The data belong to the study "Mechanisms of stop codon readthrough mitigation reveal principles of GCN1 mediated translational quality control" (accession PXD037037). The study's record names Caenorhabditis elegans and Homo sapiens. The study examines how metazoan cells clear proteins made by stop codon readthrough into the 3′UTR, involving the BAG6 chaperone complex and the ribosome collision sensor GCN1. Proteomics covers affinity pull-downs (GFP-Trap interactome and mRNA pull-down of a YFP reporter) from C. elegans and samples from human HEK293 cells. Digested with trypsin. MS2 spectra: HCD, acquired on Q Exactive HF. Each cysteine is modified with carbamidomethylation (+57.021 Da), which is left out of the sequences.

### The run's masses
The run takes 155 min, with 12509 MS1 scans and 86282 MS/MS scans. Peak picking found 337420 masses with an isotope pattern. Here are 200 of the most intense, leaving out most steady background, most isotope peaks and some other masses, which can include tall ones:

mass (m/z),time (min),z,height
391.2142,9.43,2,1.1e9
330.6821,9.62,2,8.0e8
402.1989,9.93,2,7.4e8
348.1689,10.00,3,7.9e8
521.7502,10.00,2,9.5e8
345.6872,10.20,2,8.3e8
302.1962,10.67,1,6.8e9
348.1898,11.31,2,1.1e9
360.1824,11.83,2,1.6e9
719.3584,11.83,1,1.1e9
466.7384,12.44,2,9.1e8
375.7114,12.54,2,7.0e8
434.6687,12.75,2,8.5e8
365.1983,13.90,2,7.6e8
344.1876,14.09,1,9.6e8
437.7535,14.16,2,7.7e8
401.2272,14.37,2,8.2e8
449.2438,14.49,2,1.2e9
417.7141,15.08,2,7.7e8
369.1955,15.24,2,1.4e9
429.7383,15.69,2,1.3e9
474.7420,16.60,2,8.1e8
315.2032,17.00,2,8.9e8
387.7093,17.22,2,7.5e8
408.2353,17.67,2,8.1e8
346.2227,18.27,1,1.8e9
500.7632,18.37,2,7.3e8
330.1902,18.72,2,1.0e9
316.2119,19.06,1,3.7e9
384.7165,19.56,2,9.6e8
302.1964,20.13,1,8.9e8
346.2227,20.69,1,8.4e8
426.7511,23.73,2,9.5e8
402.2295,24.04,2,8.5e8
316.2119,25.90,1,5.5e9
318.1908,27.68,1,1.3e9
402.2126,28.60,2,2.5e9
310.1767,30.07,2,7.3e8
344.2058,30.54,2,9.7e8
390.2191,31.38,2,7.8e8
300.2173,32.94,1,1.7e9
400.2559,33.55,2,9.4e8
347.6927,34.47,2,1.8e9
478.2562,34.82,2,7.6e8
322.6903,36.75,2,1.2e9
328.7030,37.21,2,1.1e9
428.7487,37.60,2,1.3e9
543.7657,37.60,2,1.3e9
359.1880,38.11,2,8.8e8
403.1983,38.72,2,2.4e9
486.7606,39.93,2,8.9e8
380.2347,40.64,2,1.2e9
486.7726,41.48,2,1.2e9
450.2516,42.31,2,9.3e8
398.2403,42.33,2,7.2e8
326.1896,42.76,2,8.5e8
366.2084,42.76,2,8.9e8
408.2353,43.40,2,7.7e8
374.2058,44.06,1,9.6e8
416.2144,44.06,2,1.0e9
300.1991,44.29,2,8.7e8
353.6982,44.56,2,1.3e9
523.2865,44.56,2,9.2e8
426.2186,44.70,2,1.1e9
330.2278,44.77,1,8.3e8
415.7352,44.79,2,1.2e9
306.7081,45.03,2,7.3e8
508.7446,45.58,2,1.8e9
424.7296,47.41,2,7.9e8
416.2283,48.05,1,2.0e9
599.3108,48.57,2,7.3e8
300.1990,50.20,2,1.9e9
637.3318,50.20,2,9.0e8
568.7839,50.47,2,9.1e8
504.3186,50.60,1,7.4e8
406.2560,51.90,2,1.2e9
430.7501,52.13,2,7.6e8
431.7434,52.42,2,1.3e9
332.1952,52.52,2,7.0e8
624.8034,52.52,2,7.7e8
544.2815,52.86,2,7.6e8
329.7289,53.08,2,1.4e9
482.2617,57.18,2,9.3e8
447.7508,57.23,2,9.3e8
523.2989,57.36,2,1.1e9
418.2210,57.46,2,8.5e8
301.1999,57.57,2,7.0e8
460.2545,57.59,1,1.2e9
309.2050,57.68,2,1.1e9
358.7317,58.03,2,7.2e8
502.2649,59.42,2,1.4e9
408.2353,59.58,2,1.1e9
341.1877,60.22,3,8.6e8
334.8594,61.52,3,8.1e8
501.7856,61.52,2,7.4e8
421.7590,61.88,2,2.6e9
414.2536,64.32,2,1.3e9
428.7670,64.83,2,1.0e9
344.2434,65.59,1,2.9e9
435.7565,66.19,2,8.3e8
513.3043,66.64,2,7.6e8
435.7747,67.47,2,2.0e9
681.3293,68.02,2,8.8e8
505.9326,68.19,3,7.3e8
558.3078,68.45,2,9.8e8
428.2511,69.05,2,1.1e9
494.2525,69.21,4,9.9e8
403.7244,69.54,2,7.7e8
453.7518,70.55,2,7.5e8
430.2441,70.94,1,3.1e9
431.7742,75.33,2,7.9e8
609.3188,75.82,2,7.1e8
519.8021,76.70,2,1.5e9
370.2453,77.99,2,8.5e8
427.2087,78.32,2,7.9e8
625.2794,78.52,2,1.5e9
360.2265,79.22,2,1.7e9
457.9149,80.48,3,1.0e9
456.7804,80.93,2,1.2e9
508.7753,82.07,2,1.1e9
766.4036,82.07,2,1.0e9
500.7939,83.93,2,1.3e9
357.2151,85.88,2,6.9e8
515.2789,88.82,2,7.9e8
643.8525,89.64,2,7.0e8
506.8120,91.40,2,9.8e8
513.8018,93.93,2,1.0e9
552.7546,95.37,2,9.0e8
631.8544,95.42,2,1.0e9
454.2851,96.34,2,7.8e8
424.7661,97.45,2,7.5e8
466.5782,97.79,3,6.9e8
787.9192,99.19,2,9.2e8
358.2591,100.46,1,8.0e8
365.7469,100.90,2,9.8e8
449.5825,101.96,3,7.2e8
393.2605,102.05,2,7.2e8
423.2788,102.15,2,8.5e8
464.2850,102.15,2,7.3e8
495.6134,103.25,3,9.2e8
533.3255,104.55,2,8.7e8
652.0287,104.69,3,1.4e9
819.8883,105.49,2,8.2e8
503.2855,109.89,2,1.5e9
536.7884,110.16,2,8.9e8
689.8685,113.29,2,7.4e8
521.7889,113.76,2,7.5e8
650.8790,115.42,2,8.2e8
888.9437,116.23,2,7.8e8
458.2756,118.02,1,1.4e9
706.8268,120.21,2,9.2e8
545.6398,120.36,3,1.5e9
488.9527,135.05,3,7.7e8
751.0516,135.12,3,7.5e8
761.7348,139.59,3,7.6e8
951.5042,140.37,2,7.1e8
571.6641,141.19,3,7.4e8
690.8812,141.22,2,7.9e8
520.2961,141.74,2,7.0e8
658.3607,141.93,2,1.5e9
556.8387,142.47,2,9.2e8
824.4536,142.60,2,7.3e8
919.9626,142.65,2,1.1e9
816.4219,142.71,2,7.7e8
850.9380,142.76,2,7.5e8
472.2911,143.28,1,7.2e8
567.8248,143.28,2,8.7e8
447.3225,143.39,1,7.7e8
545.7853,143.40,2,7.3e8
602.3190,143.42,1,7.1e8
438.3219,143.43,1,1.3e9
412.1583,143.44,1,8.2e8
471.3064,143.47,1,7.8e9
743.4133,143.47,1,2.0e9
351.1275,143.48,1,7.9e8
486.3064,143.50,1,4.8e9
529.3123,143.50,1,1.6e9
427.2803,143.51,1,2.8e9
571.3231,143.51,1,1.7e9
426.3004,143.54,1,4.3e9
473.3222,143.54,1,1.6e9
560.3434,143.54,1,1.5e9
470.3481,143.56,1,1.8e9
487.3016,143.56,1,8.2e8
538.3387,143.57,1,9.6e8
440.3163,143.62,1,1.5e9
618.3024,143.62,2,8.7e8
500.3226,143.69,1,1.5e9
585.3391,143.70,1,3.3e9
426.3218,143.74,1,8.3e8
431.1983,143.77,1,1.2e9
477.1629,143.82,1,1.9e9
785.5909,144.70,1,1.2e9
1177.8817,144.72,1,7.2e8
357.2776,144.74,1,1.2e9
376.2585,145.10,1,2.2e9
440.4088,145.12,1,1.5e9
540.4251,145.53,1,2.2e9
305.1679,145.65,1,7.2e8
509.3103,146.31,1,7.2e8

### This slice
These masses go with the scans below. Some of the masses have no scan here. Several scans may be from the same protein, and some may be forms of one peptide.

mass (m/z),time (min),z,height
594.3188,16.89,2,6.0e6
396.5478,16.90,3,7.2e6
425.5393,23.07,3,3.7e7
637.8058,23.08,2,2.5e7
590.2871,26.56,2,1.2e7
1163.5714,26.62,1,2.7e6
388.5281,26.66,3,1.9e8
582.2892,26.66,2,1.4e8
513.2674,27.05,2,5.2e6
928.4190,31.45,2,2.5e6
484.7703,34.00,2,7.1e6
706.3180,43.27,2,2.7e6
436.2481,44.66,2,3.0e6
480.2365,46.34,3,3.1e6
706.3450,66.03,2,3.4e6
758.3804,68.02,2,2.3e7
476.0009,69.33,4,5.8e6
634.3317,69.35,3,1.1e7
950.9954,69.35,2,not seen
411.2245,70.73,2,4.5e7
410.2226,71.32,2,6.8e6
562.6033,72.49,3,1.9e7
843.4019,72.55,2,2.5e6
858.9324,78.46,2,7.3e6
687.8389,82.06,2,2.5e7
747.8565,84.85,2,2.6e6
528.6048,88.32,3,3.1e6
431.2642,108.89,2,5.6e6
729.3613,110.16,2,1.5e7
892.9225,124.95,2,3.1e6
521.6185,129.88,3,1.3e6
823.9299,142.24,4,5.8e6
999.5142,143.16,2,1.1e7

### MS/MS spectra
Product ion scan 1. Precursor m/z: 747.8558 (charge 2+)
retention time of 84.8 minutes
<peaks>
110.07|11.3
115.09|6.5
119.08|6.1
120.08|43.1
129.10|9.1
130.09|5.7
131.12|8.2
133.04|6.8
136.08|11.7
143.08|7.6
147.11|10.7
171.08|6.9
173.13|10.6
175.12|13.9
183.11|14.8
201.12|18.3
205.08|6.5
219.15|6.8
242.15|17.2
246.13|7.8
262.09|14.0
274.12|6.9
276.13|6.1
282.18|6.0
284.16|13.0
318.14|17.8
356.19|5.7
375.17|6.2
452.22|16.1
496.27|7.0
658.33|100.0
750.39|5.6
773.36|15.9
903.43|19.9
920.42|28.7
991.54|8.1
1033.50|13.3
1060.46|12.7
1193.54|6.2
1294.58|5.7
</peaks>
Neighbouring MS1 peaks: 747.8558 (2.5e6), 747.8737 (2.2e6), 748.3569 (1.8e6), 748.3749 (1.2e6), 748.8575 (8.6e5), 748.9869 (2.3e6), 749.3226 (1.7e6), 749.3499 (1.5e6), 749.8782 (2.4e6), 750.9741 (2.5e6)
Fragment assignments: 175.12 -> y1, 658.33 -> y7, 773.36 -> y8, 920.42 -> y9, 1033.50 -> y10, 1193.54 -> y11, 1294.58 -> y12, 201.12 -> b2, 183.11 -> b2-18, 284.16 -> b3-18, 173.13 -> a2, 246.13 -> internal CL-28, 262.09 -> internal TC, 274.12 -> internal CL, 375.17 -> internal TCL, 120.08 -> Imm-F, 133.04 -> Imm-C(cam)
Candidate: VTTCLFDPNGTGGR, probability 0.99
Protein: Non-lysosomal glucosylceramidase (CELE_R08F11.1, O01893)

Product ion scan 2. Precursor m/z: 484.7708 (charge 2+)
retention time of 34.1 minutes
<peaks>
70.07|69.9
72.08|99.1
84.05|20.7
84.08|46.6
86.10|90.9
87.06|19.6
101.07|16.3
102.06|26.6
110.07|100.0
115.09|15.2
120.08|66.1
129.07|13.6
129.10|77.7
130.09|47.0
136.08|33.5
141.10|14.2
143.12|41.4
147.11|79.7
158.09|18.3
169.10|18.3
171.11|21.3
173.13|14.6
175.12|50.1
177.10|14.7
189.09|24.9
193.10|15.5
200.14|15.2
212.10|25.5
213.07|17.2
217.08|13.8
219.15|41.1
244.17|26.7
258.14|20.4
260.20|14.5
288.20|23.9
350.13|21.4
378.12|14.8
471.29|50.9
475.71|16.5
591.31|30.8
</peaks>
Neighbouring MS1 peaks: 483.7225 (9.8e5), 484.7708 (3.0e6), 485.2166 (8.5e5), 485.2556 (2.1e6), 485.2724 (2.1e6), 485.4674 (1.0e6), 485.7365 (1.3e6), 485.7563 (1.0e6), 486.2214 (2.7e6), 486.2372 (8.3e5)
Fragment assignments: 147.11 -> y1, 260.20 -> y2, 471.29 -> y4, 129.10 -> y1-18, 130.09 -> y1-17, 219.15 -> a2, 212.10 -> internal PN, 70.07 -> Imm-P, 72.08 -> Imm-V, 84.08 -> Imm-K-17, 86.10 -> Imm-L/I, 87.06 -> Imm-N, 110.07 -> Imm-H, 120.08 -> Imm-F
Candidate: VFNHPNIK, probability 0.90
Protein: Probable glutathione S-transferase gst-36 (gst-36, Q09607)

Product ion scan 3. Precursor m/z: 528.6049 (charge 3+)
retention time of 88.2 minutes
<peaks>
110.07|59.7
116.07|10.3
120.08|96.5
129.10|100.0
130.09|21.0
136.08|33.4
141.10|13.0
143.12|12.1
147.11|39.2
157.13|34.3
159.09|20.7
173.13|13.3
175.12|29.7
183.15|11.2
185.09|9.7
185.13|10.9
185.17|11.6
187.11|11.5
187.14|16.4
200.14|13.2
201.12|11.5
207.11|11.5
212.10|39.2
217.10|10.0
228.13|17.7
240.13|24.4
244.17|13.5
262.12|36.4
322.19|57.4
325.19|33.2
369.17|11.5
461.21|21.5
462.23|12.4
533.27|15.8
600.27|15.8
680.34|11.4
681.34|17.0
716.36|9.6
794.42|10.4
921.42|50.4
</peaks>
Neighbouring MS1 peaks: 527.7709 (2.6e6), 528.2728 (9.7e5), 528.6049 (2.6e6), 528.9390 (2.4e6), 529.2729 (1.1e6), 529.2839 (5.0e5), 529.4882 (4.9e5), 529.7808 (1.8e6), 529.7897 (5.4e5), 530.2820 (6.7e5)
Fragment assignments: 175.12 -> y1, 322.19 -> y2, 369.17 -> y5^2, 921.42 -> y7, 461.21 -> y7^2, 240.13 -> b2, 185.09 -> internal PS, 200.14 -> internal NL-28, 212.10 -> internal PN, 228.13 -> internal NL, 325.19 -> internal PNL, 110.07 -> Imm-H, 120.08 -> Imm-F, 136.08 -> Imm-Y
Candidate: (-17.03)-QKPNLVPSHYDFR, probability 0.99
Protein: COX5B-domain-containing protein (cox-5b, P90849)

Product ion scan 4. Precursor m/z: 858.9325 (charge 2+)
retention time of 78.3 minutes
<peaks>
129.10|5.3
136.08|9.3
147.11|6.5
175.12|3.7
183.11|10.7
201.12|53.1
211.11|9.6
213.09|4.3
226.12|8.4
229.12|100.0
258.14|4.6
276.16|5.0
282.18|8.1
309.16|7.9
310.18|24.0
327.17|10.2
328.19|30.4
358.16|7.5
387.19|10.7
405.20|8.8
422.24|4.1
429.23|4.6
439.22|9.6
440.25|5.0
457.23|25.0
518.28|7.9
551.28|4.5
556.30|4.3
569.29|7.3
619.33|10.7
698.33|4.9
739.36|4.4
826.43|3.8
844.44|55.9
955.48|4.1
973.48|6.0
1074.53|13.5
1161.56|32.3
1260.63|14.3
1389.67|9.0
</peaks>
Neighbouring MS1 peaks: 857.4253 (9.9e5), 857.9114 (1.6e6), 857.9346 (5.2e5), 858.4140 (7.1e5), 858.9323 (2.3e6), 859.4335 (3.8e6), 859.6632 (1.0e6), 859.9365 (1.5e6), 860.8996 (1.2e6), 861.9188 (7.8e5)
Fragment assignments: 147.11 -> y1, 276.16 -> y2, 405.20 -> y3, 518.28 -> y4, 619.33 -> y5, 844.44 -> y7, 973.48 -> y8, 1074.53 -> y9, 1161.56 -> y10, 1260.63 -> y11, 1389.67 -> y12, 229.12 -> b2, 328.19 -> b3, 457.23 -> b4, 556.30 -> b5, 129.10 -> y1-18, 258.14 -> y2-18, 387.19 -> y3-18, 826.43 -> y7-18, 955.48 -> y8-18, 211.11 -> b2-18, 310.18 -> b3-18, 439.22 -> b4-18, 201.12 -> a2, 429.23 -> a4, 226.12 -> internal PQ, 309.16 -> internal PQT-18, 327.17 -> internal PQT, 440.25 -> internal PQTI, 569.29 -> internal PQTIE, 698.33 -> internal PQTIEE
Candidate: EVVEVSTEPQTIEEK, probability 0.99
Protein: Transmembrane protein (CELE_Y37H2A.14, A5PEY0)

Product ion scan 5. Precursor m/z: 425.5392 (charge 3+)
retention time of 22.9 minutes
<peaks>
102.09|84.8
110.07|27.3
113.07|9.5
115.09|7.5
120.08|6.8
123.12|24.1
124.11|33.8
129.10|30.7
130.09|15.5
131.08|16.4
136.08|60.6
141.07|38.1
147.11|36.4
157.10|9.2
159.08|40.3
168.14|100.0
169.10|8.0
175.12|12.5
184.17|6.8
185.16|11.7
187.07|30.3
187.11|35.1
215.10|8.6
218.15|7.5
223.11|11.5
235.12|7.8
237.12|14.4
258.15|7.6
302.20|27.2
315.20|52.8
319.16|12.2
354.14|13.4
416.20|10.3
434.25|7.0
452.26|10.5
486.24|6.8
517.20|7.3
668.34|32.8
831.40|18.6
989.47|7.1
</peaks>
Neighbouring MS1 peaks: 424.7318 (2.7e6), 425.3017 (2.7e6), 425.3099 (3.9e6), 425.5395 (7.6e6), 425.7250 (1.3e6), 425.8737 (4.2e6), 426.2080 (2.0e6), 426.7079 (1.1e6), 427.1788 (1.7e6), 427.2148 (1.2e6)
Fragment assignments: 147.11 -> y1, 218.15 -> y2, 315.20 -> y3, 452.26 -> y4, 668.34 -> y6, 831.40 -> y7, 416.20 -> y7^2, 989.47 -> y9, 187.07 -> b2, 129.10 -> y1-18, 130.09 -> y1-17, 434.25 -> y4-18, 486.24 -> y9-18^2, 159.08 -> a2, 258.15 -> a3, 157.10 -> internal VG, 169.10 -> internal PA, 187.11 -> internal DV-28, 215.10 -> internal DV, 235.12 -> internal HP, 354.14 -> internal SEH, 517.20 -> internal YSEH, 110.07 -> Imm-H, 136.08 -> Imm-Y
Candidate: ADVGTYSEHPAK, probability 0.99
Protein: Periplasmic protein (CELE_E04F6.9, Q19064)

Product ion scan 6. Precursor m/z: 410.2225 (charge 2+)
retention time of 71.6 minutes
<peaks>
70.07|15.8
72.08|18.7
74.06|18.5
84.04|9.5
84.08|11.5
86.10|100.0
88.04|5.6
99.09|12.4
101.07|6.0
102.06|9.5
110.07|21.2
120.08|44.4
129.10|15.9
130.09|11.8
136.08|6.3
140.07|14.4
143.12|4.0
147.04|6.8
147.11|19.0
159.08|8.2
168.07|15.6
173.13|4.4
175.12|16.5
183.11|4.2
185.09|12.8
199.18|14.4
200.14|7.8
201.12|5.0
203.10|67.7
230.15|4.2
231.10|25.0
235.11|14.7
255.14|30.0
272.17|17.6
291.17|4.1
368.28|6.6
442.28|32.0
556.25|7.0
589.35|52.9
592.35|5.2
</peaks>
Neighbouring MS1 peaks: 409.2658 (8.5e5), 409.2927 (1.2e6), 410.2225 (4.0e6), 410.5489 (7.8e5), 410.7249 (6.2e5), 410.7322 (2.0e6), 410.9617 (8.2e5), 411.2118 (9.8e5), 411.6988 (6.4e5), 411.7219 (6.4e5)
Fragment assignments: 175.12 -> y1, 272.17 -> y2, 442.28 -> y4, 589.35 -> y5, 231.10 -> b2, 255.14 -> y2-17, 74.06 -> a1, 203.10 -> a2, 70.07 -> Imm-P, 84.04 -> Imm-E-18, 86.10 -> Imm-L/I, 102.06 -> Imm-E, 120.08 -> Imm-F
Candidate: TEFGLPR, probability 0.95
Protein: Small ribosomal subunit protein uS15m (mrps-15, Q9NAP9)

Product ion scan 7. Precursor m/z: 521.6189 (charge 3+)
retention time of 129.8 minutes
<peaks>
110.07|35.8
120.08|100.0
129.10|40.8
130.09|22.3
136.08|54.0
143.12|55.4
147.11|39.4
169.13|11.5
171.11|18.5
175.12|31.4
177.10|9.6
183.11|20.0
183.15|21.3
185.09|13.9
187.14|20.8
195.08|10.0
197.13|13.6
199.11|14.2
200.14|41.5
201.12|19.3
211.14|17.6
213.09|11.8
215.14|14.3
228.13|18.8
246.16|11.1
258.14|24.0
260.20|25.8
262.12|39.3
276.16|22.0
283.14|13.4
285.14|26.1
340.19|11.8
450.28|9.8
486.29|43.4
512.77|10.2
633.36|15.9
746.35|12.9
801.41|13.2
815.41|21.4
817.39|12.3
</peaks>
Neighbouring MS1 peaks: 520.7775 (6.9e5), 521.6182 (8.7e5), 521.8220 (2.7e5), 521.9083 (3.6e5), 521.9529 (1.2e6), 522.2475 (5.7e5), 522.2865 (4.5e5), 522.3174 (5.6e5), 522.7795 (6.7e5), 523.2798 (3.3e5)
Fragment assignments: 147.11 -> y1, 276.16 -> y2, 486.29 -> y4, 633.36 -> y5, 171.11 -> b2, 746.35 -> b6, 817.39 -> b7, 129.10 -> y1-18, 130.09 -> y1-17, 258.14 -> y2-18, 143.12 -> a2, 183.15 -> internal PI-28, 211.14 -> internal PI, 285.14 -> internal FH, 340.19 -> internal PIE, 110.07 -> Imm-H, 120.08 -> Imm-F, 136.08 -> Imm-Y
Candidate: AVFHYQALFPIEK, probability 0.99
Protein: AIP/AIPL N-terminal FKBP-type PPIase domain-containing protein (aipr-1, Q18888)

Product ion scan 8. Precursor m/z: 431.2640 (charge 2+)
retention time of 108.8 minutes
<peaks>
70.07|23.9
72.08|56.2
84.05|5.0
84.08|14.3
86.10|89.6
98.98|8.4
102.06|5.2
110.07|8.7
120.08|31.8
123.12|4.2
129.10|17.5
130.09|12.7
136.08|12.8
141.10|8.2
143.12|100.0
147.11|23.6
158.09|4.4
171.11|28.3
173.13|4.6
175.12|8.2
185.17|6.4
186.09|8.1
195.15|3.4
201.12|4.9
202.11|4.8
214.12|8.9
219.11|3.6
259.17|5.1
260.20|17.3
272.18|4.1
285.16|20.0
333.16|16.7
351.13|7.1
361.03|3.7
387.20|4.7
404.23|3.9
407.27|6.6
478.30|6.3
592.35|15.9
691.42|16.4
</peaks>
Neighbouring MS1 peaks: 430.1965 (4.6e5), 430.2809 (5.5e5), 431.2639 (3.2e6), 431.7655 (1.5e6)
Fragment assignments: 147.11 -> y1, 260.20 -> y2, 407.27 -> y3, 478.30 -> y4, 592.35 -> y5, 691.42 -> y6, 171.11 -> b2, 129.10 -> y1-18, 130.09 -> y1-17, 143.12 -> a2, 158.09 -> internal NA-28, 186.09 -> internal NA, 214.12 -> internal VN, 219.11 -> internal AF, 285.16 -> internal VNA, 333.16 -> internal NAF, 72.08 -> Imm-V, 84.08 -> Imm-K-17, 86.10 -> Imm-L/I, 120.08 -> Imm-F
Candidate: GLVNAFLK, probability 0.99
Protein: Nuclear pore protein (npp-13, Q9BKT9)

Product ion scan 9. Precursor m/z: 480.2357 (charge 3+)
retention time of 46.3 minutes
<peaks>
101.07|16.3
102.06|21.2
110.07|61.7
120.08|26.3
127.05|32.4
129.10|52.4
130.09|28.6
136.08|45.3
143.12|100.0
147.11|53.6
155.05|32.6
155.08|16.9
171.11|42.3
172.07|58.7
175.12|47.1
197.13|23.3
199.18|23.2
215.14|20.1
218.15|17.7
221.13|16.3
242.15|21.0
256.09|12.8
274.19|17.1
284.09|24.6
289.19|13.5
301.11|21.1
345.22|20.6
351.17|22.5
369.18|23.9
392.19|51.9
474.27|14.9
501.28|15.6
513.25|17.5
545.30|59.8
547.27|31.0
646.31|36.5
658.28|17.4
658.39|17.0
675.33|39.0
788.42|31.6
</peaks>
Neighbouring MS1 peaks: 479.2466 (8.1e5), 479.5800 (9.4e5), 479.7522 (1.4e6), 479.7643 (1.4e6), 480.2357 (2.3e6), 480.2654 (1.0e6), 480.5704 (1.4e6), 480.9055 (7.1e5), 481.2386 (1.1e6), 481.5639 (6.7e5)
Fragment assignments: 175.12 -> y1, 274.19 -> y2, 646.31 -> y6, 392.19 -> y7^2, 513.25 -> y9^2, 172.07 -> b2, 301.11 -> b3, 155.05 -> b2-17, 284.09 -> b3-17, 102.06 -> Imm-E, 110.07 -> Imm-H
Candidate: GNEILEHGGEEVR, probability 0.99
Protein: C2H2-type domain-containing protein (CELE_W04D2.4, Q23159)

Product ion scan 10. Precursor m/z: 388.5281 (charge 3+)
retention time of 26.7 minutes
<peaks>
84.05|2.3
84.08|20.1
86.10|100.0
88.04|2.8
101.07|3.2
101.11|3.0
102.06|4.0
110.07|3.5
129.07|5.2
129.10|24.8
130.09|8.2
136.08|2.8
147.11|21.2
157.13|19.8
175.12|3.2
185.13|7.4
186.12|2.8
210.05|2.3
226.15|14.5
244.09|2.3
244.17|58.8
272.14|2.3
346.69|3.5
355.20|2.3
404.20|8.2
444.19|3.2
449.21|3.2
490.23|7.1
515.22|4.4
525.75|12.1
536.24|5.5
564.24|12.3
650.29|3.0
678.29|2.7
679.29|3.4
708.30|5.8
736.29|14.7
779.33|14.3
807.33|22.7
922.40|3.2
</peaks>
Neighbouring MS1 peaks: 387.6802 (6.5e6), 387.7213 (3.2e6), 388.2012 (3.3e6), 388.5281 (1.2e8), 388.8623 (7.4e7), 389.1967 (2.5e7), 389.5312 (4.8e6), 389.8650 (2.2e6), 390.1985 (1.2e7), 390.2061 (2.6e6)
Fragment assignments: 147.11 -> y1, 244.17 -> y2, 346.69 -> y5^2, 404.20 -> y6^2, 490.23 -> y8^2, 525.75 -> y9^2, 185.13 -> b2, 129.10 -> y1-18, 130.09 -> y1-17, 226.15 -> y2-18, 355.20 -> y3-18, 157.13 -> a2, 101.07 -> internal AG-28, 129.07 -> internal AG, 244.09 -> internal AGD, 272.14 -> internal DR, 444.19 -> internal GDDR, 449.21 -> internal RYE, 564.24 -> internal DRYE, 84.05 -> Imm-E-18, 84.08 -> Imm-K-17, 86.10 -> Imm-L/I, 88.04 -> Imm-D, 101.11 -> Imm-K, 102.06 -> Imm-E, 136.08 -> Imm-Y
Candidate: LAGDDRYEPK, probability 0.99
Protein: COX5B-domain-containing protein (cox-5b, P90849)

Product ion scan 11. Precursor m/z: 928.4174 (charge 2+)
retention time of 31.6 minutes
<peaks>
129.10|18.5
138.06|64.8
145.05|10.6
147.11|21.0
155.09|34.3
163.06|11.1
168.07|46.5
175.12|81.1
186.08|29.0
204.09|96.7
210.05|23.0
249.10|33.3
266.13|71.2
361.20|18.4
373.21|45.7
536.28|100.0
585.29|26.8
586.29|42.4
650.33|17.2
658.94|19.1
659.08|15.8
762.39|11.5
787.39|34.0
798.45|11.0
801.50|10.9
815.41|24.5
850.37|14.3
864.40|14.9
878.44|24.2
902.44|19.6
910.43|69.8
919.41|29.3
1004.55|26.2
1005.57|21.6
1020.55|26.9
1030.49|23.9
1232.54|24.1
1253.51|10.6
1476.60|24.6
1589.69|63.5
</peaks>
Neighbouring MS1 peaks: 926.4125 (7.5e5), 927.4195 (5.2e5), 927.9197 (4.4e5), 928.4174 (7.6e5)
Fragment assignments: 175.12 -> y1, 815.41 -> y8, 902.44 -> y9, 1030.49 -> y10, 1232.54 -> y12, 1476.60 -> y14, 1589.69 -> y15, 266.13 -> b2, 850.37 -> y16-18^2, 249.10 -> b2-17, 361.20 -> b3-18, 919.41 -> parent-17^2
Candidate: HQLEDSDQSGPSNAVDR picked at isotope +1, probability 0.90
Protein: C2H2-type domain-containing protein (CELE_W04D2.4, Q23159)

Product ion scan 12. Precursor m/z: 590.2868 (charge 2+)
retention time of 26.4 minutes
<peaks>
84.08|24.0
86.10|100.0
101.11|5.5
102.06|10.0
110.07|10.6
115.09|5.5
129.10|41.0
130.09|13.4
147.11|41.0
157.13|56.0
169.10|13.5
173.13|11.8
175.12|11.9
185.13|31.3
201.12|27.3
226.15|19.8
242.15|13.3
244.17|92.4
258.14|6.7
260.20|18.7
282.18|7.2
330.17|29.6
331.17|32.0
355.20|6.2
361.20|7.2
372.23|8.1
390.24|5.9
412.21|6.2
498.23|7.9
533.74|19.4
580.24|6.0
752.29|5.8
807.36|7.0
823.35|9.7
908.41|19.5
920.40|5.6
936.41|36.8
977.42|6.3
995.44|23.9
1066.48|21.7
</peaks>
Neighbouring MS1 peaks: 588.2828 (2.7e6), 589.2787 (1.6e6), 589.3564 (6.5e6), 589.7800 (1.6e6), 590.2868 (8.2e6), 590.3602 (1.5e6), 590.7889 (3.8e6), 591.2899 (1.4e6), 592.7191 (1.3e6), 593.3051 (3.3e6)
Fragment assignments: none
Candidate: no reliable match

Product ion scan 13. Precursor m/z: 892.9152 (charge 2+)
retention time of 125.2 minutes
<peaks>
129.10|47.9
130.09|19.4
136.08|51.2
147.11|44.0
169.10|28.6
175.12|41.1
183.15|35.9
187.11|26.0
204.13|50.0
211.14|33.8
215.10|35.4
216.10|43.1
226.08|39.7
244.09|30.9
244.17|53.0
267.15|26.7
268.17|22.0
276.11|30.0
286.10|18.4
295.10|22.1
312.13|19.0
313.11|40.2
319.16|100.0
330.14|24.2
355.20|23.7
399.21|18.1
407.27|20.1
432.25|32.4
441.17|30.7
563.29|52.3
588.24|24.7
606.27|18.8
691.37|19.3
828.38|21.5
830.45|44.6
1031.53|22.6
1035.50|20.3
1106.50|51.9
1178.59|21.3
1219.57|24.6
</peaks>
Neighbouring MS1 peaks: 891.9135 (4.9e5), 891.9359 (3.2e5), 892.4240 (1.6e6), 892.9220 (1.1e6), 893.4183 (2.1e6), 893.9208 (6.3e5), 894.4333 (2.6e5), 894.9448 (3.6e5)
Fragment assignments: 175.12 -> y1, 691.37 -> y6, 267.15 -> a2
Candidate: FFNGPDADEVTAAICR picked at isotope +2, probability 0.55; VSAGYSADKLQCCTPK, probability 0.10
Another sequence also explains some of the peaks.
Protein: Non-lysosomal glucosylceramidase (CELE_R08F11.1, O01893), if the peptide is right

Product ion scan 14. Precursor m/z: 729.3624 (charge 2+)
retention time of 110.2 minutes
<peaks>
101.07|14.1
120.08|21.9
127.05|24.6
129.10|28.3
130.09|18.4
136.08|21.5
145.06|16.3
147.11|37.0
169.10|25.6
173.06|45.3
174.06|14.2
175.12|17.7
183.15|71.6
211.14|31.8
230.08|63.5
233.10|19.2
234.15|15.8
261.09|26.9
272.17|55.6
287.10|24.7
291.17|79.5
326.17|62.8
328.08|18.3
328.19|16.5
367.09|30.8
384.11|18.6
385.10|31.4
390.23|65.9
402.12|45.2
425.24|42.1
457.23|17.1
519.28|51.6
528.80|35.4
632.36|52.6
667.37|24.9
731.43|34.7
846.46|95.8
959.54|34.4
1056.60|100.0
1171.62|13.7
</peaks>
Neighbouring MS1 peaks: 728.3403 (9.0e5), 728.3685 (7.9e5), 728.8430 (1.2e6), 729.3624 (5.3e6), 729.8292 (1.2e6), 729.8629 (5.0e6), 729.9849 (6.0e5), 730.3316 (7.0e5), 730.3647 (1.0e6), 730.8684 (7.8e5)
Fragment assignments: 147.11 -> y1, 234.15 -> y2, 291.17 -> y3, 390.23 -> y4, 519.28 -> y5, 632.36 -> y6, 731.43 -> y7, 846.46 -> y8, 959.54 -> y9, 1056.60 -> y10, 528.80 -> y10^2, 1171.62 -> y11, 173.06 -> b2, 287.10 -> b3, 402.12 -> b4, 129.10 -> y1-18, 130.09 -> y1-17, 384.11 -> b4-18, 385.10 -> b4-17, 145.06 -> a2, 183.15 -> internal PI-28, 211.14 -> internal PI, 230.08 -> internal DN, 326.17 -> internal DPI, 328.19 -> internal IDV, 425.24 -> internal PIDV, 457.23 -> internal DVIE, 667.37 -> internal PIDVIE
Candidate: GDNDPIDVIEVGSK, probability 0.99
Protein: Inorganic pyrophosphatase 1 (pyp-1, Q18680)

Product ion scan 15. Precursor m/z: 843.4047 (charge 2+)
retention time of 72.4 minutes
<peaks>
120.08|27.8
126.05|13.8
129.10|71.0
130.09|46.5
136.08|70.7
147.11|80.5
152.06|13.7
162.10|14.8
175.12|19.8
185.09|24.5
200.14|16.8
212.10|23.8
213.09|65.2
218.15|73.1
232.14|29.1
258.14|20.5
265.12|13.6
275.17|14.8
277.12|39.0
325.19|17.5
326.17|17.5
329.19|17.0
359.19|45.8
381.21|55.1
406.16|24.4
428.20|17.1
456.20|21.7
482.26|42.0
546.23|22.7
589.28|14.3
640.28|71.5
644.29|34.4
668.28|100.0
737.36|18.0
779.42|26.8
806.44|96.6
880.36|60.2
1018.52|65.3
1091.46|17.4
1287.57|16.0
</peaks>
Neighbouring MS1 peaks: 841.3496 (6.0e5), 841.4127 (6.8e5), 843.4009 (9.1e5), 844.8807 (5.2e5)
Fragment assignments: 147.11 -> y1, 218.15 -> y2, 381.21 -> y3, 482.26 -> y4, 806.44 -> y7, 1018.52 -> y9, 737.36 -> y14^2, 213.09 -> b2, 668.28 -> b7, 880.36 -> b9, 1091.46 -> b11, 546.23 -> b11^2, 129.10 -> y1-18, 130.09 -> y1-17, 200.14 -> y2-18, 1287.57 -> b13-18, 644.29 -> b13-18^2, 185.09 -> a2, 640.28 -> a7, 212.10 -> internal PN, 265.12 -> internal TY, 325.19 -> internal PNL, 120.08 -> Imm-F, 136.08 -> Imm-Y
Candidate: PDFGGGHPDPNLTYAK, probability 0.99
Protein: phosphoglucomutase (alpha-D-glucose-1,6-bisphosphate-dependent) (pgm-1, Q21742)

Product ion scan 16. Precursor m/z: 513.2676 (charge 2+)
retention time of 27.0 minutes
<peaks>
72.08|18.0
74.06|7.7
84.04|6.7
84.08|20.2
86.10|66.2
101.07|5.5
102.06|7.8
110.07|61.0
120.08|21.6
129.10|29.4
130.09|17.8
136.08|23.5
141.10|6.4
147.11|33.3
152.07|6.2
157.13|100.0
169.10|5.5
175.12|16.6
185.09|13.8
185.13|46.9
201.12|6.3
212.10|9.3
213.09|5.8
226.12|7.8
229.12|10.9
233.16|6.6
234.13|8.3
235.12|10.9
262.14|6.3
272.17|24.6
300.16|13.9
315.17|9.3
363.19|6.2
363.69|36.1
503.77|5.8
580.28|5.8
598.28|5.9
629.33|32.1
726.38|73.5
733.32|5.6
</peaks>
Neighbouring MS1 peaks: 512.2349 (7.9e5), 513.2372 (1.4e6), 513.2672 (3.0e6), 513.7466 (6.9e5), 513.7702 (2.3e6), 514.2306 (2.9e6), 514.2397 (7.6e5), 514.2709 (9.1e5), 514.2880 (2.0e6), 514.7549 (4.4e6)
Fragment assignments: 147.11 -> y1, 629.33 -> y5, 315.17 -> y5^2, 726.38 -> y6, 363.69 -> y6^2, 185.13 -> b2, 300.16 -> b3, 129.10 -> y1-18, 130.09 -> y1-17, 157.13 -> a2, 185.09 -> internal DP-28, 201.12 -> internal LD-28, 213.09 -> internal DP, 226.12 -> internal PQ, 229.12 -> internal LD, 580.28 -> internal PPQQE, 84.04 -> Imm-E-18, 84.08 -> Imm-K-17, 86.10 -> Imm-L/I, 101.07 -> Imm-Q, 102.06 -> Imm-E
Candidate: ALDPPQQEK, probability 0.95
Protein: Cell division control protein 42 homolog (cdc-42, Q05062)

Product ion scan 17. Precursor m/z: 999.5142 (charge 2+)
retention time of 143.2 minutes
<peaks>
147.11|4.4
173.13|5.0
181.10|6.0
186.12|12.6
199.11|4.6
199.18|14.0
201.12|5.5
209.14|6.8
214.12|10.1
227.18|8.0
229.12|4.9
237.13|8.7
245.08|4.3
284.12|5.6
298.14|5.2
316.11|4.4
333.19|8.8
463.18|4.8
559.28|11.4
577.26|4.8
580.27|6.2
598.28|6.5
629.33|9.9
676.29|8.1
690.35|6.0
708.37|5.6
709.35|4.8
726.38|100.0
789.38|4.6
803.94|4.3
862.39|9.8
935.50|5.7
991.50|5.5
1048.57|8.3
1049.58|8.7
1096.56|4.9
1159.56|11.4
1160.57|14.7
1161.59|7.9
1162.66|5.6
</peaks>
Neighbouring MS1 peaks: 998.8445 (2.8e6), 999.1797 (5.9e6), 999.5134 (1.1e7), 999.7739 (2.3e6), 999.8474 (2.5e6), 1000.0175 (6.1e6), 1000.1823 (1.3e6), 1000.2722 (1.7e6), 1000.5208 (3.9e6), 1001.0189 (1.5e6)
Relative to scan 16, the neutral mass is about 972.49 Da heavier. Recurring here: that scan's y1, y5 and y6.
Fragment assignments: 147.11 -> y1, 629.33 -> y5, 726.38 -> y6, 1096.56 -> y10, 214.12 -> b2, 676.29 -> b6, 789.38 -> b7, 708.37 -> y6-18, 709.35 -> y6-17, 186.12 -> a2, 333.19 -> a3, 199.18 -> internal IL-28, 201.12 -> internal LD-28, 227.18 -> internal IL, 229.12 -> internal LD, 245.08 -> internal DE, 316.11 -> internal DEA, 580.27 -> internal PPQQE
Candidate: NVFDEAILAALDPPQQEK, probability 0.90
Protein: Cell division control protein 42 homolog (cdc-42, Q05062)

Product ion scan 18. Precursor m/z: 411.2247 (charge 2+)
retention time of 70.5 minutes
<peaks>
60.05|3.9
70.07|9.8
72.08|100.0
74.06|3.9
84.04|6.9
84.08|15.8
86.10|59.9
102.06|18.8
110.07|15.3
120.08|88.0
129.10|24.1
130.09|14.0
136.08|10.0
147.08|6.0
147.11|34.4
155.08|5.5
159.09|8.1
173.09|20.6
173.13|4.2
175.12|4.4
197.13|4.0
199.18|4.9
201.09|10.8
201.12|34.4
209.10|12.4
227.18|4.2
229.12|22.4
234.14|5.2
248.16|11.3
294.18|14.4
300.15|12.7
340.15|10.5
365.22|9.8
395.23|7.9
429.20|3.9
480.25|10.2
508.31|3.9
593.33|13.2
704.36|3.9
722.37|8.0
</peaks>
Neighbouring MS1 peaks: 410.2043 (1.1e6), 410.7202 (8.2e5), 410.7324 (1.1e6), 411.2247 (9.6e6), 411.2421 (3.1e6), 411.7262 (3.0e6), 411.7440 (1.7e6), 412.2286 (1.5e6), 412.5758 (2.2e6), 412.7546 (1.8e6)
Fragment assignments: 147.11 -> y1, 294.18 -> y2, 365.22 -> y3, 480.25 -> y4, 593.33 -> y5, 722.37 -> y6, 229.12 -> b2, 129.10 -> y1-18, 130.09 -> y1-17, 704.36 -> y6-18, 201.12 -> a2, 300.15 -> internal IDA, 429.20 -> internal EIDA, 72.08 -> Imm-V, 84.04 -> Imm-E-18, 84.08 -> Imm-K-17, 86.10 -> Imm-L/I, 102.06 -> Imm-E, 120.08 -> Imm-F
Candidate: VEIDAFK, probability 0.99
Protein: Periplasmic protein (CELE_E04F6.9, Q19064)

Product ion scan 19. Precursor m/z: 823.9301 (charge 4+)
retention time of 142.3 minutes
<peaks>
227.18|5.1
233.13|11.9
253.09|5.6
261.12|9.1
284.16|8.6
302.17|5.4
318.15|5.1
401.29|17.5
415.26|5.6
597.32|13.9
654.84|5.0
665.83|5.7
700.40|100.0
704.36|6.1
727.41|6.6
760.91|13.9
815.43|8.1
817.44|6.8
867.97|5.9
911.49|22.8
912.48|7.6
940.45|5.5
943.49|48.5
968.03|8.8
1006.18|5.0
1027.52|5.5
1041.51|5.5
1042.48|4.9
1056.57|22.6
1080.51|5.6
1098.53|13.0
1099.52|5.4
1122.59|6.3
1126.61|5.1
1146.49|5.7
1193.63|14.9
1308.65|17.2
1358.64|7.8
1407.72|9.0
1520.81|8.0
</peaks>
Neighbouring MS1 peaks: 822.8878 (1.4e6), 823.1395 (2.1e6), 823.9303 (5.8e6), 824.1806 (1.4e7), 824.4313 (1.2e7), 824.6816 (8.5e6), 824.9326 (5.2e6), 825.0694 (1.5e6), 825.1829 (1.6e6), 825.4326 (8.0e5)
Fragment assignments: 401.29 -> y3, 700.40 -> y6, 815.43 -> y7, 943.49 -> y9, 1056.57 -> y10, 1193.63 -> y11, 597.32 -> y11^2, 1308.65 -> y12, 654.84 -> y12^2, 1407.72 -> y13, 704.36 -> y13^2, 1520.81 -> y14, 760.91 -> y14^2, 817.44 -> y15^2, 867.97 -> y16^2, 911.49 -> y17^2, 968.03 -> y18^2, 1126.61 -> y21^2, 1027.52 -> y29^3, 940.45 -> b9, 1041.51 -> b10, 1098.53 -> b11, 1358.64 -> b13, 1080.51 -> b11-18, 227.18 -> internal LL, 233.13 -> internal PY-28, 253.09 -> internal DH, 261.12 -> internal PY, 284.16 -> internal IST-18, 302.17 -> internal IST, 318.15 -> internal GPY, 415.26 -> internal ISTI
Candidate: VLLDSM(+15.99)HGATGPYISTILVDHLGADPSDLLR, probability 0.99
Protein: phosphoglucomutase (alpha-D-glucose-1,6-bisphosphate-dependent) (pgm-1, Q21742)

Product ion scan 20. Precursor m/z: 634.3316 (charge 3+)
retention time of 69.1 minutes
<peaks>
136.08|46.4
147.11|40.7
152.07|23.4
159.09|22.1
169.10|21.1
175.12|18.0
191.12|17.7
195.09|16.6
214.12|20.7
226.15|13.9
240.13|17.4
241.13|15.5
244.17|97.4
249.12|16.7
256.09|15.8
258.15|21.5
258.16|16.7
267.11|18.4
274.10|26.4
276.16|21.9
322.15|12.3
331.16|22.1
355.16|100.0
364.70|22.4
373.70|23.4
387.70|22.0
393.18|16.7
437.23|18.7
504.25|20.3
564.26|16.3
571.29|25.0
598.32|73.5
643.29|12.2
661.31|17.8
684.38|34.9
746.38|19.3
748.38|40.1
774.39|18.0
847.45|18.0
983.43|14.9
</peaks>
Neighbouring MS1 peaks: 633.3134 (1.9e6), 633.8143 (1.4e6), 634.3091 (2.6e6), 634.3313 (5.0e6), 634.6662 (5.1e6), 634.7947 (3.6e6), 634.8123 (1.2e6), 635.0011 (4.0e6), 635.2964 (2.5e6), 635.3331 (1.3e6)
Fragment assignments: 147.11 -> y1, 244.17 -> y2, 598.32 -> y6, 267.11 -> b2, 661.31 -> b6, 331.16 -> b6^2, 774.39 -> b7, 387.70 -> b7^2, 437.23 -> b8^2, 226.15 -> y2-18, 643.29 -> b6-18, 322.15 -> b6-18^2, 240.13 -> internal PAA, 355.16 -> internal PAAD
Candidate: EHISHGIVSTEIPAADPK, probability 0.90
Protein: Transmembrane protein (CELE_Y37H2A.14, A5PEY0)

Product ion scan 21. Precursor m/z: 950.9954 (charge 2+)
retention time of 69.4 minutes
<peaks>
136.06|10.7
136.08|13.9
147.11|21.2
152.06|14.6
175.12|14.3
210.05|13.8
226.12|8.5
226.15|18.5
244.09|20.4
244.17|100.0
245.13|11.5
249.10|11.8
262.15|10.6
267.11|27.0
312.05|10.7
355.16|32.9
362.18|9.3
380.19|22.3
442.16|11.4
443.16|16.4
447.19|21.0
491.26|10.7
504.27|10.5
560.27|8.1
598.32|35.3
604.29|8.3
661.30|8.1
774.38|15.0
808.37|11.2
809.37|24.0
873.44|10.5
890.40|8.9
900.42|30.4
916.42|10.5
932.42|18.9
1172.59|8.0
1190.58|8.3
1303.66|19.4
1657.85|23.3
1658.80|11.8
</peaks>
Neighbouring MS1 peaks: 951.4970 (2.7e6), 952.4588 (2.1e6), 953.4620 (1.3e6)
The same neutral mass as scan 20, in a different charge state and at about the same time. Recurring here: that scan's b2, b6, b7, y1, y2 and y6.
Fragment assignments: 147.11 -> y1, 244.17 -> y2, 598.32 -> y6, 267.11 -> b2, 380.19 -> b3, 604.29 -> b5, 661.30 -> b6, 774.38 -> b7, 873.44 -> b8, 1190.58 -> b11, 1303.66 -> b12, 1657.85 -> b16, 226.15 -> y2-18, 249.10 -> b2-18, 362.18 -> b3-18, 1172.59 -> b11-18, 355.16 -> internal PAAD
Candidate: EHISHGIVSTEIPAADPK, probability 0.99
Protein: Transmembrane protein (CELE_Y37H2A.14, A5PEY0)

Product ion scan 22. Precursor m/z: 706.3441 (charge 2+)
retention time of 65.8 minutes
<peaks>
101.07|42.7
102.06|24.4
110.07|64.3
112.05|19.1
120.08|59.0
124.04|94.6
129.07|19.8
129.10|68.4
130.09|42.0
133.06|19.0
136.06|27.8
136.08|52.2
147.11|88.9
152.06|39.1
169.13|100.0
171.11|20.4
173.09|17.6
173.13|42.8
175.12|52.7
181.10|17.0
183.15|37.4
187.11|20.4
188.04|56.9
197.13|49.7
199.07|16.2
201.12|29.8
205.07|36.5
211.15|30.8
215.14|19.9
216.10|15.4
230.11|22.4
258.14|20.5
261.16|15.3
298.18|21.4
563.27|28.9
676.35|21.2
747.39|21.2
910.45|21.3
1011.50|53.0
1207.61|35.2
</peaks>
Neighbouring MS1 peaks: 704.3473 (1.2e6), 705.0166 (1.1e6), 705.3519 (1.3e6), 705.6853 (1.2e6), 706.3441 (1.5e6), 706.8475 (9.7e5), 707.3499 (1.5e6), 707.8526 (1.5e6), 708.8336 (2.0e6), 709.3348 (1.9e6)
Fragment assignments: 147.11 -> y1, 563.27 -> y5, 676.35 -> y6, 747.39 -> y7, 910.45 -> y8, 1011.50 -> y9, 1207.61 -> y11, 205.07 -> b2, 129.10 -> y1-18, 130.09 -> y1-17, 258.14 -> y2-18, 298.18 -> internal PVT, 102.06 -> Imm-E, 136.08 -> Imm-Y
Candidate: GM(+15.99)PVTYAIGTEEK, probability 0.99
Protein: Non-lysosomal glucosylceramidase (CELE_R08F11.1, O01893)

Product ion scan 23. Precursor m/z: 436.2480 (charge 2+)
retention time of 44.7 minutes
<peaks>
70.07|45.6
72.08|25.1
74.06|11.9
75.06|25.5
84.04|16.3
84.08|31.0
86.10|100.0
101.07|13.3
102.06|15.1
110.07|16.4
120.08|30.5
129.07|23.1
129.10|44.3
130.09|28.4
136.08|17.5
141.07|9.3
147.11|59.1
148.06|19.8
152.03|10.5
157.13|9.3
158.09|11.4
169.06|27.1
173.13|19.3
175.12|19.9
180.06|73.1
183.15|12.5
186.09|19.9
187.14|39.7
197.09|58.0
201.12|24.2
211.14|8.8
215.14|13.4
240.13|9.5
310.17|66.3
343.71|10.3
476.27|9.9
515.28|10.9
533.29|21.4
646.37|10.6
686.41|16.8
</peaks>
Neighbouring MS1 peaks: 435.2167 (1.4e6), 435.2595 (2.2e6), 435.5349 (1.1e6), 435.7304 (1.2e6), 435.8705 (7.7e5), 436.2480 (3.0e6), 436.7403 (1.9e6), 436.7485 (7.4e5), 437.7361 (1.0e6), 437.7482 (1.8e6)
Fragment assignments: 147.11 -> y1, 476.27 -> y4, 686.41 -> y6, 343.71 -> y6^2, 186.09 -> b2, 129.10 -> y1-18, 130.09 -> y1-17, 169.06 -> b2-17, 158.09 -> a2, 70.07 -> Imm-P, 84.04 -> Imm-E-18, 84.08 -> Imm-K-17, 86.10 -> Imm-L/I, 101.07 -> Imm-Q, 102.06 -> Imm-E
Candidate: GQPLSLEK, probability 0.90
Protein: AIP/AIPL N-terminal FKBP-type PPIase domain-containing protein (aipr-1, Q18888)

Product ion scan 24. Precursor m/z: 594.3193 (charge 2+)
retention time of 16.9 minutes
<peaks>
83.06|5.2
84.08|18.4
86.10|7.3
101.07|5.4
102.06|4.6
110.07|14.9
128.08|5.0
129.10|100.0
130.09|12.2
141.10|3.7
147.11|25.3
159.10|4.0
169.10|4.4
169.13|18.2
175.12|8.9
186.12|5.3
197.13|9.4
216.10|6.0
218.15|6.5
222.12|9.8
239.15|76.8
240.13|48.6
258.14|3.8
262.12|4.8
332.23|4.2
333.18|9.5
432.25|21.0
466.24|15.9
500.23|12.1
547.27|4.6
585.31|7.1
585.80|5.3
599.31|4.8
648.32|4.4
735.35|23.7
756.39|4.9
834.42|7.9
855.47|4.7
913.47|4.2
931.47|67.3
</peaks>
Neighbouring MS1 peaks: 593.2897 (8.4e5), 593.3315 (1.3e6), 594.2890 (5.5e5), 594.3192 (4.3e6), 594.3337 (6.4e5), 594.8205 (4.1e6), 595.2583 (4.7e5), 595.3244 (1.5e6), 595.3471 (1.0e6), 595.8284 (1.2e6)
Fragment assignments: 147.11 -> y1, 333.18 -> y3, 432.25 -> y4, 547.27 -> y5, 648.32 -> y6, 735.35 -> y7, 834.42 -> y8, 931.47 -> y9, 466.24 -> y9^2, 756.39 -> b7, 855.47 -> b8, 129.10 -> y1-18, 130.09 -> y1-17, 258.14 -> y2-18, 913.47 -> y9-18, 239.15 -> b2-18, 240.13 -> b2-17, 101.07 -> a1, 585.31 -> parent-18^2, 585.80 -> parent-17^2, 169.13 -> internal PV-28, 197.13 -> internal PV, 500.23 -> internal PVSTD, 599.31 -> internal PVSTDV, 84.08 -> Imm-K-17, 102.06 -> Imm-E
Candidate: QKPVSTDVGEK, probability 0.99
Protein: Cell division control protein 42 homolog (cdc-42, Q05062)

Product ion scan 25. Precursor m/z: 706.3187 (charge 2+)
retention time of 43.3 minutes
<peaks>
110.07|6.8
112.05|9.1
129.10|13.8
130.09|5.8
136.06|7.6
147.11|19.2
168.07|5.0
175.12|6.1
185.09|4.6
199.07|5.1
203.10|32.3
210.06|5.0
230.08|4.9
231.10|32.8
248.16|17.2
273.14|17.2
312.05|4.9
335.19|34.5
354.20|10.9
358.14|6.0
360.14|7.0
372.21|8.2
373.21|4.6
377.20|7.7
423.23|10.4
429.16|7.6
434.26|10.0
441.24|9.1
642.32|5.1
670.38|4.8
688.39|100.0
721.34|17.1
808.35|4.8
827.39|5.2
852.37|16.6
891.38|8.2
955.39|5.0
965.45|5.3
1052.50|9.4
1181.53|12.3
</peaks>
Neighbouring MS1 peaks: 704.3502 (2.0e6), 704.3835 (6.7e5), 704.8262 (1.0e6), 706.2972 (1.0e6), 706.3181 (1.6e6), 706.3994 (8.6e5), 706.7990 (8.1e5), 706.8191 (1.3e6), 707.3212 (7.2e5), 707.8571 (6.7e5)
Fragment assignments: 147.11 -> y1, 377.20 -> y3, 721.34 -> y6, 852.37 -> y7, 965.45 -> y8, 1052.50 -> y9, 1181.53 -> y10, 231.10 -> b2, 360.14 -> b3, 129.10 -> y1-18, 130.09 -> y1-17, 429.16 -> b4-18, 203.10 -> a2
Candidate: TEESLMSEQTEK, probability 0.99
Protein: Non-lysosomal glucosylceramidase (CELE_R08F11.1, O01893)

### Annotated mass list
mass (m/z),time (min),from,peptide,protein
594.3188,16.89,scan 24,QKPVSTDVGEK,cdc-42
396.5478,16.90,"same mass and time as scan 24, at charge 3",QKPVSTDVGEK,cdc-42
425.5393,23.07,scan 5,ADVGTYSEHPAK,Periplasmic protein (Q19064)
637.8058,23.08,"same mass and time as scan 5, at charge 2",ADVGTYSEHPAK,Periplasmic protein (Q19064)
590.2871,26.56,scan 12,no label,-
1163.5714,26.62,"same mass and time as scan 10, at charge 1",LAGDDRYEPK,cox-5b
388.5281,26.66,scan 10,LAGDDRYEPK,cox-5b
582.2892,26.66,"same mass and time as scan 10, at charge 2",LAGDDRYEPK,cox-5b
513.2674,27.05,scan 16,ALDPPQQEK,cdc-42
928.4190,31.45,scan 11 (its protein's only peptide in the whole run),HQLEDSDQSGPSNAVDR picked at isotope +1,C2H2-type domain-containing protein (Q23159) (rests on one peptide)
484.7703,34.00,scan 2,VFNHPNIK,gst-36
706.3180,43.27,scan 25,TEESLMSEQTEK,Non-lysosomal glucosylceramidase (O01893)
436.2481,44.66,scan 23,GQPLSLEK,aipr-1
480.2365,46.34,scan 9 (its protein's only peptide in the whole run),GNEILEHGGEEVR,C2H2-type domain-containing protein (Q23159) (rests on one peptide)
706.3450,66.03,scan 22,GM(+15.99)PVTYAIGTEEK,Non-lysosomal glucosylceramidase (O01893)
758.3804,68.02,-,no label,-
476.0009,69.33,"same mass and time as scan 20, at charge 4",EHISHGIVSTEIPAADPK,Transmembrane protein (A5PEY0)
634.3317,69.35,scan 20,EHISHGIVSTEIPAADPK,Transmembrane protein (A5PEY0)
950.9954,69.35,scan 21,EHISHGIVSTEIPAADPK,Transmembrane protein (A5PEY0)
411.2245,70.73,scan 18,VEIDAFK,Periplasmic protein (Q19064)
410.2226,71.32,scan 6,TEFGLPR,mrps-15
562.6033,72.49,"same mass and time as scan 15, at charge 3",PDFGGGHPDPNLTYAK,pgm-1
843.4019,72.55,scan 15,PDFGGGHPDPNLTYAK,pgm-1
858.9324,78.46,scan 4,EVVEVSTEPQTIEEK,Transmembrane protein (A5PEY0)
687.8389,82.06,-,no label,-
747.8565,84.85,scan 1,VTTCLFDPNGTGGR,Non-lysosomal glucosylceramidase (O01893)
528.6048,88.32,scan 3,(-17.03)-QKPNLVPSHYDFR,cox-5b
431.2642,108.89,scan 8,GLVNAFLK,npp-13
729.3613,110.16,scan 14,GDNDPIDVIEVGSK,pyp-1
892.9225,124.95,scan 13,FFNGPDADEVTAAICR picked at isotope +2 (uncertain),"Non-lysosomal glucosylceramidase (O01893), if the peptide is right"
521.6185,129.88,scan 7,AVFHYQALFPIEK,aipr-1
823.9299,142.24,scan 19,VLLDSM(+15.99)HGATGPYISTILVDHLGADPSDLLR,pgm-1
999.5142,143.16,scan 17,NVFDEAILAALDPPQQEK,cdc-42

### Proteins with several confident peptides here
- Scans 1, 22 and 25: 3 peptides of Non-lysosomal glucosylceramidase (CELE_R08F11.1, O01893). These scans cover residues 258-270, 275-288 and 429-440 of its 819 residues. Scan 13 may belong here too.
- Scans 3 and 10: 2 peptides of COX5B-domain-containing protein (cox-5b, P90849). These scans cover residues 58-67 and 78-90 of its 132 residues.
- Scans 4, 20 and 21: 2 peptides of Transmembrane protein (CELE_Y37H2A.14, A5PEY0). These scans cover residues 61-78 and 139-153 of its 181 residues.
- Scans 5 and 18: 2 peptides of Periplasmic protein (CELE_E04F6.9, Q19064). These scans cover residues 33-39 and 93-104 of its 128 residues.
- Scans 7 and 23: 2 peptides of AIP/AIPL N-terminal FKBP-type PPIase domain-containing protein (aipr-1, Q18888). These scans cover residues 28-40 and 44-51 of its 342 residues.
- Scans 9 and 11: 2 peptides of C2H2-type domain-containing protein (CELE_W04D2.4, Q23159). These scans cover residues 398-410 and 482-498 of its 624 residues.
- Scans 15 and 19: 2 peptides of phosphoglucomutase (alpha-D-glucose-1,6-bisphosphate-dependent) (pgm-1, Q21742). These scans cover residues 226-256 and 261-276 of its 568 residues.
- Scans 16, 17 and 24: 3 peptides of Cell division control protein 42 homolog (cdc-42, Q05062). These scans cover residues 134-144 and 167-184 of its 191 residues.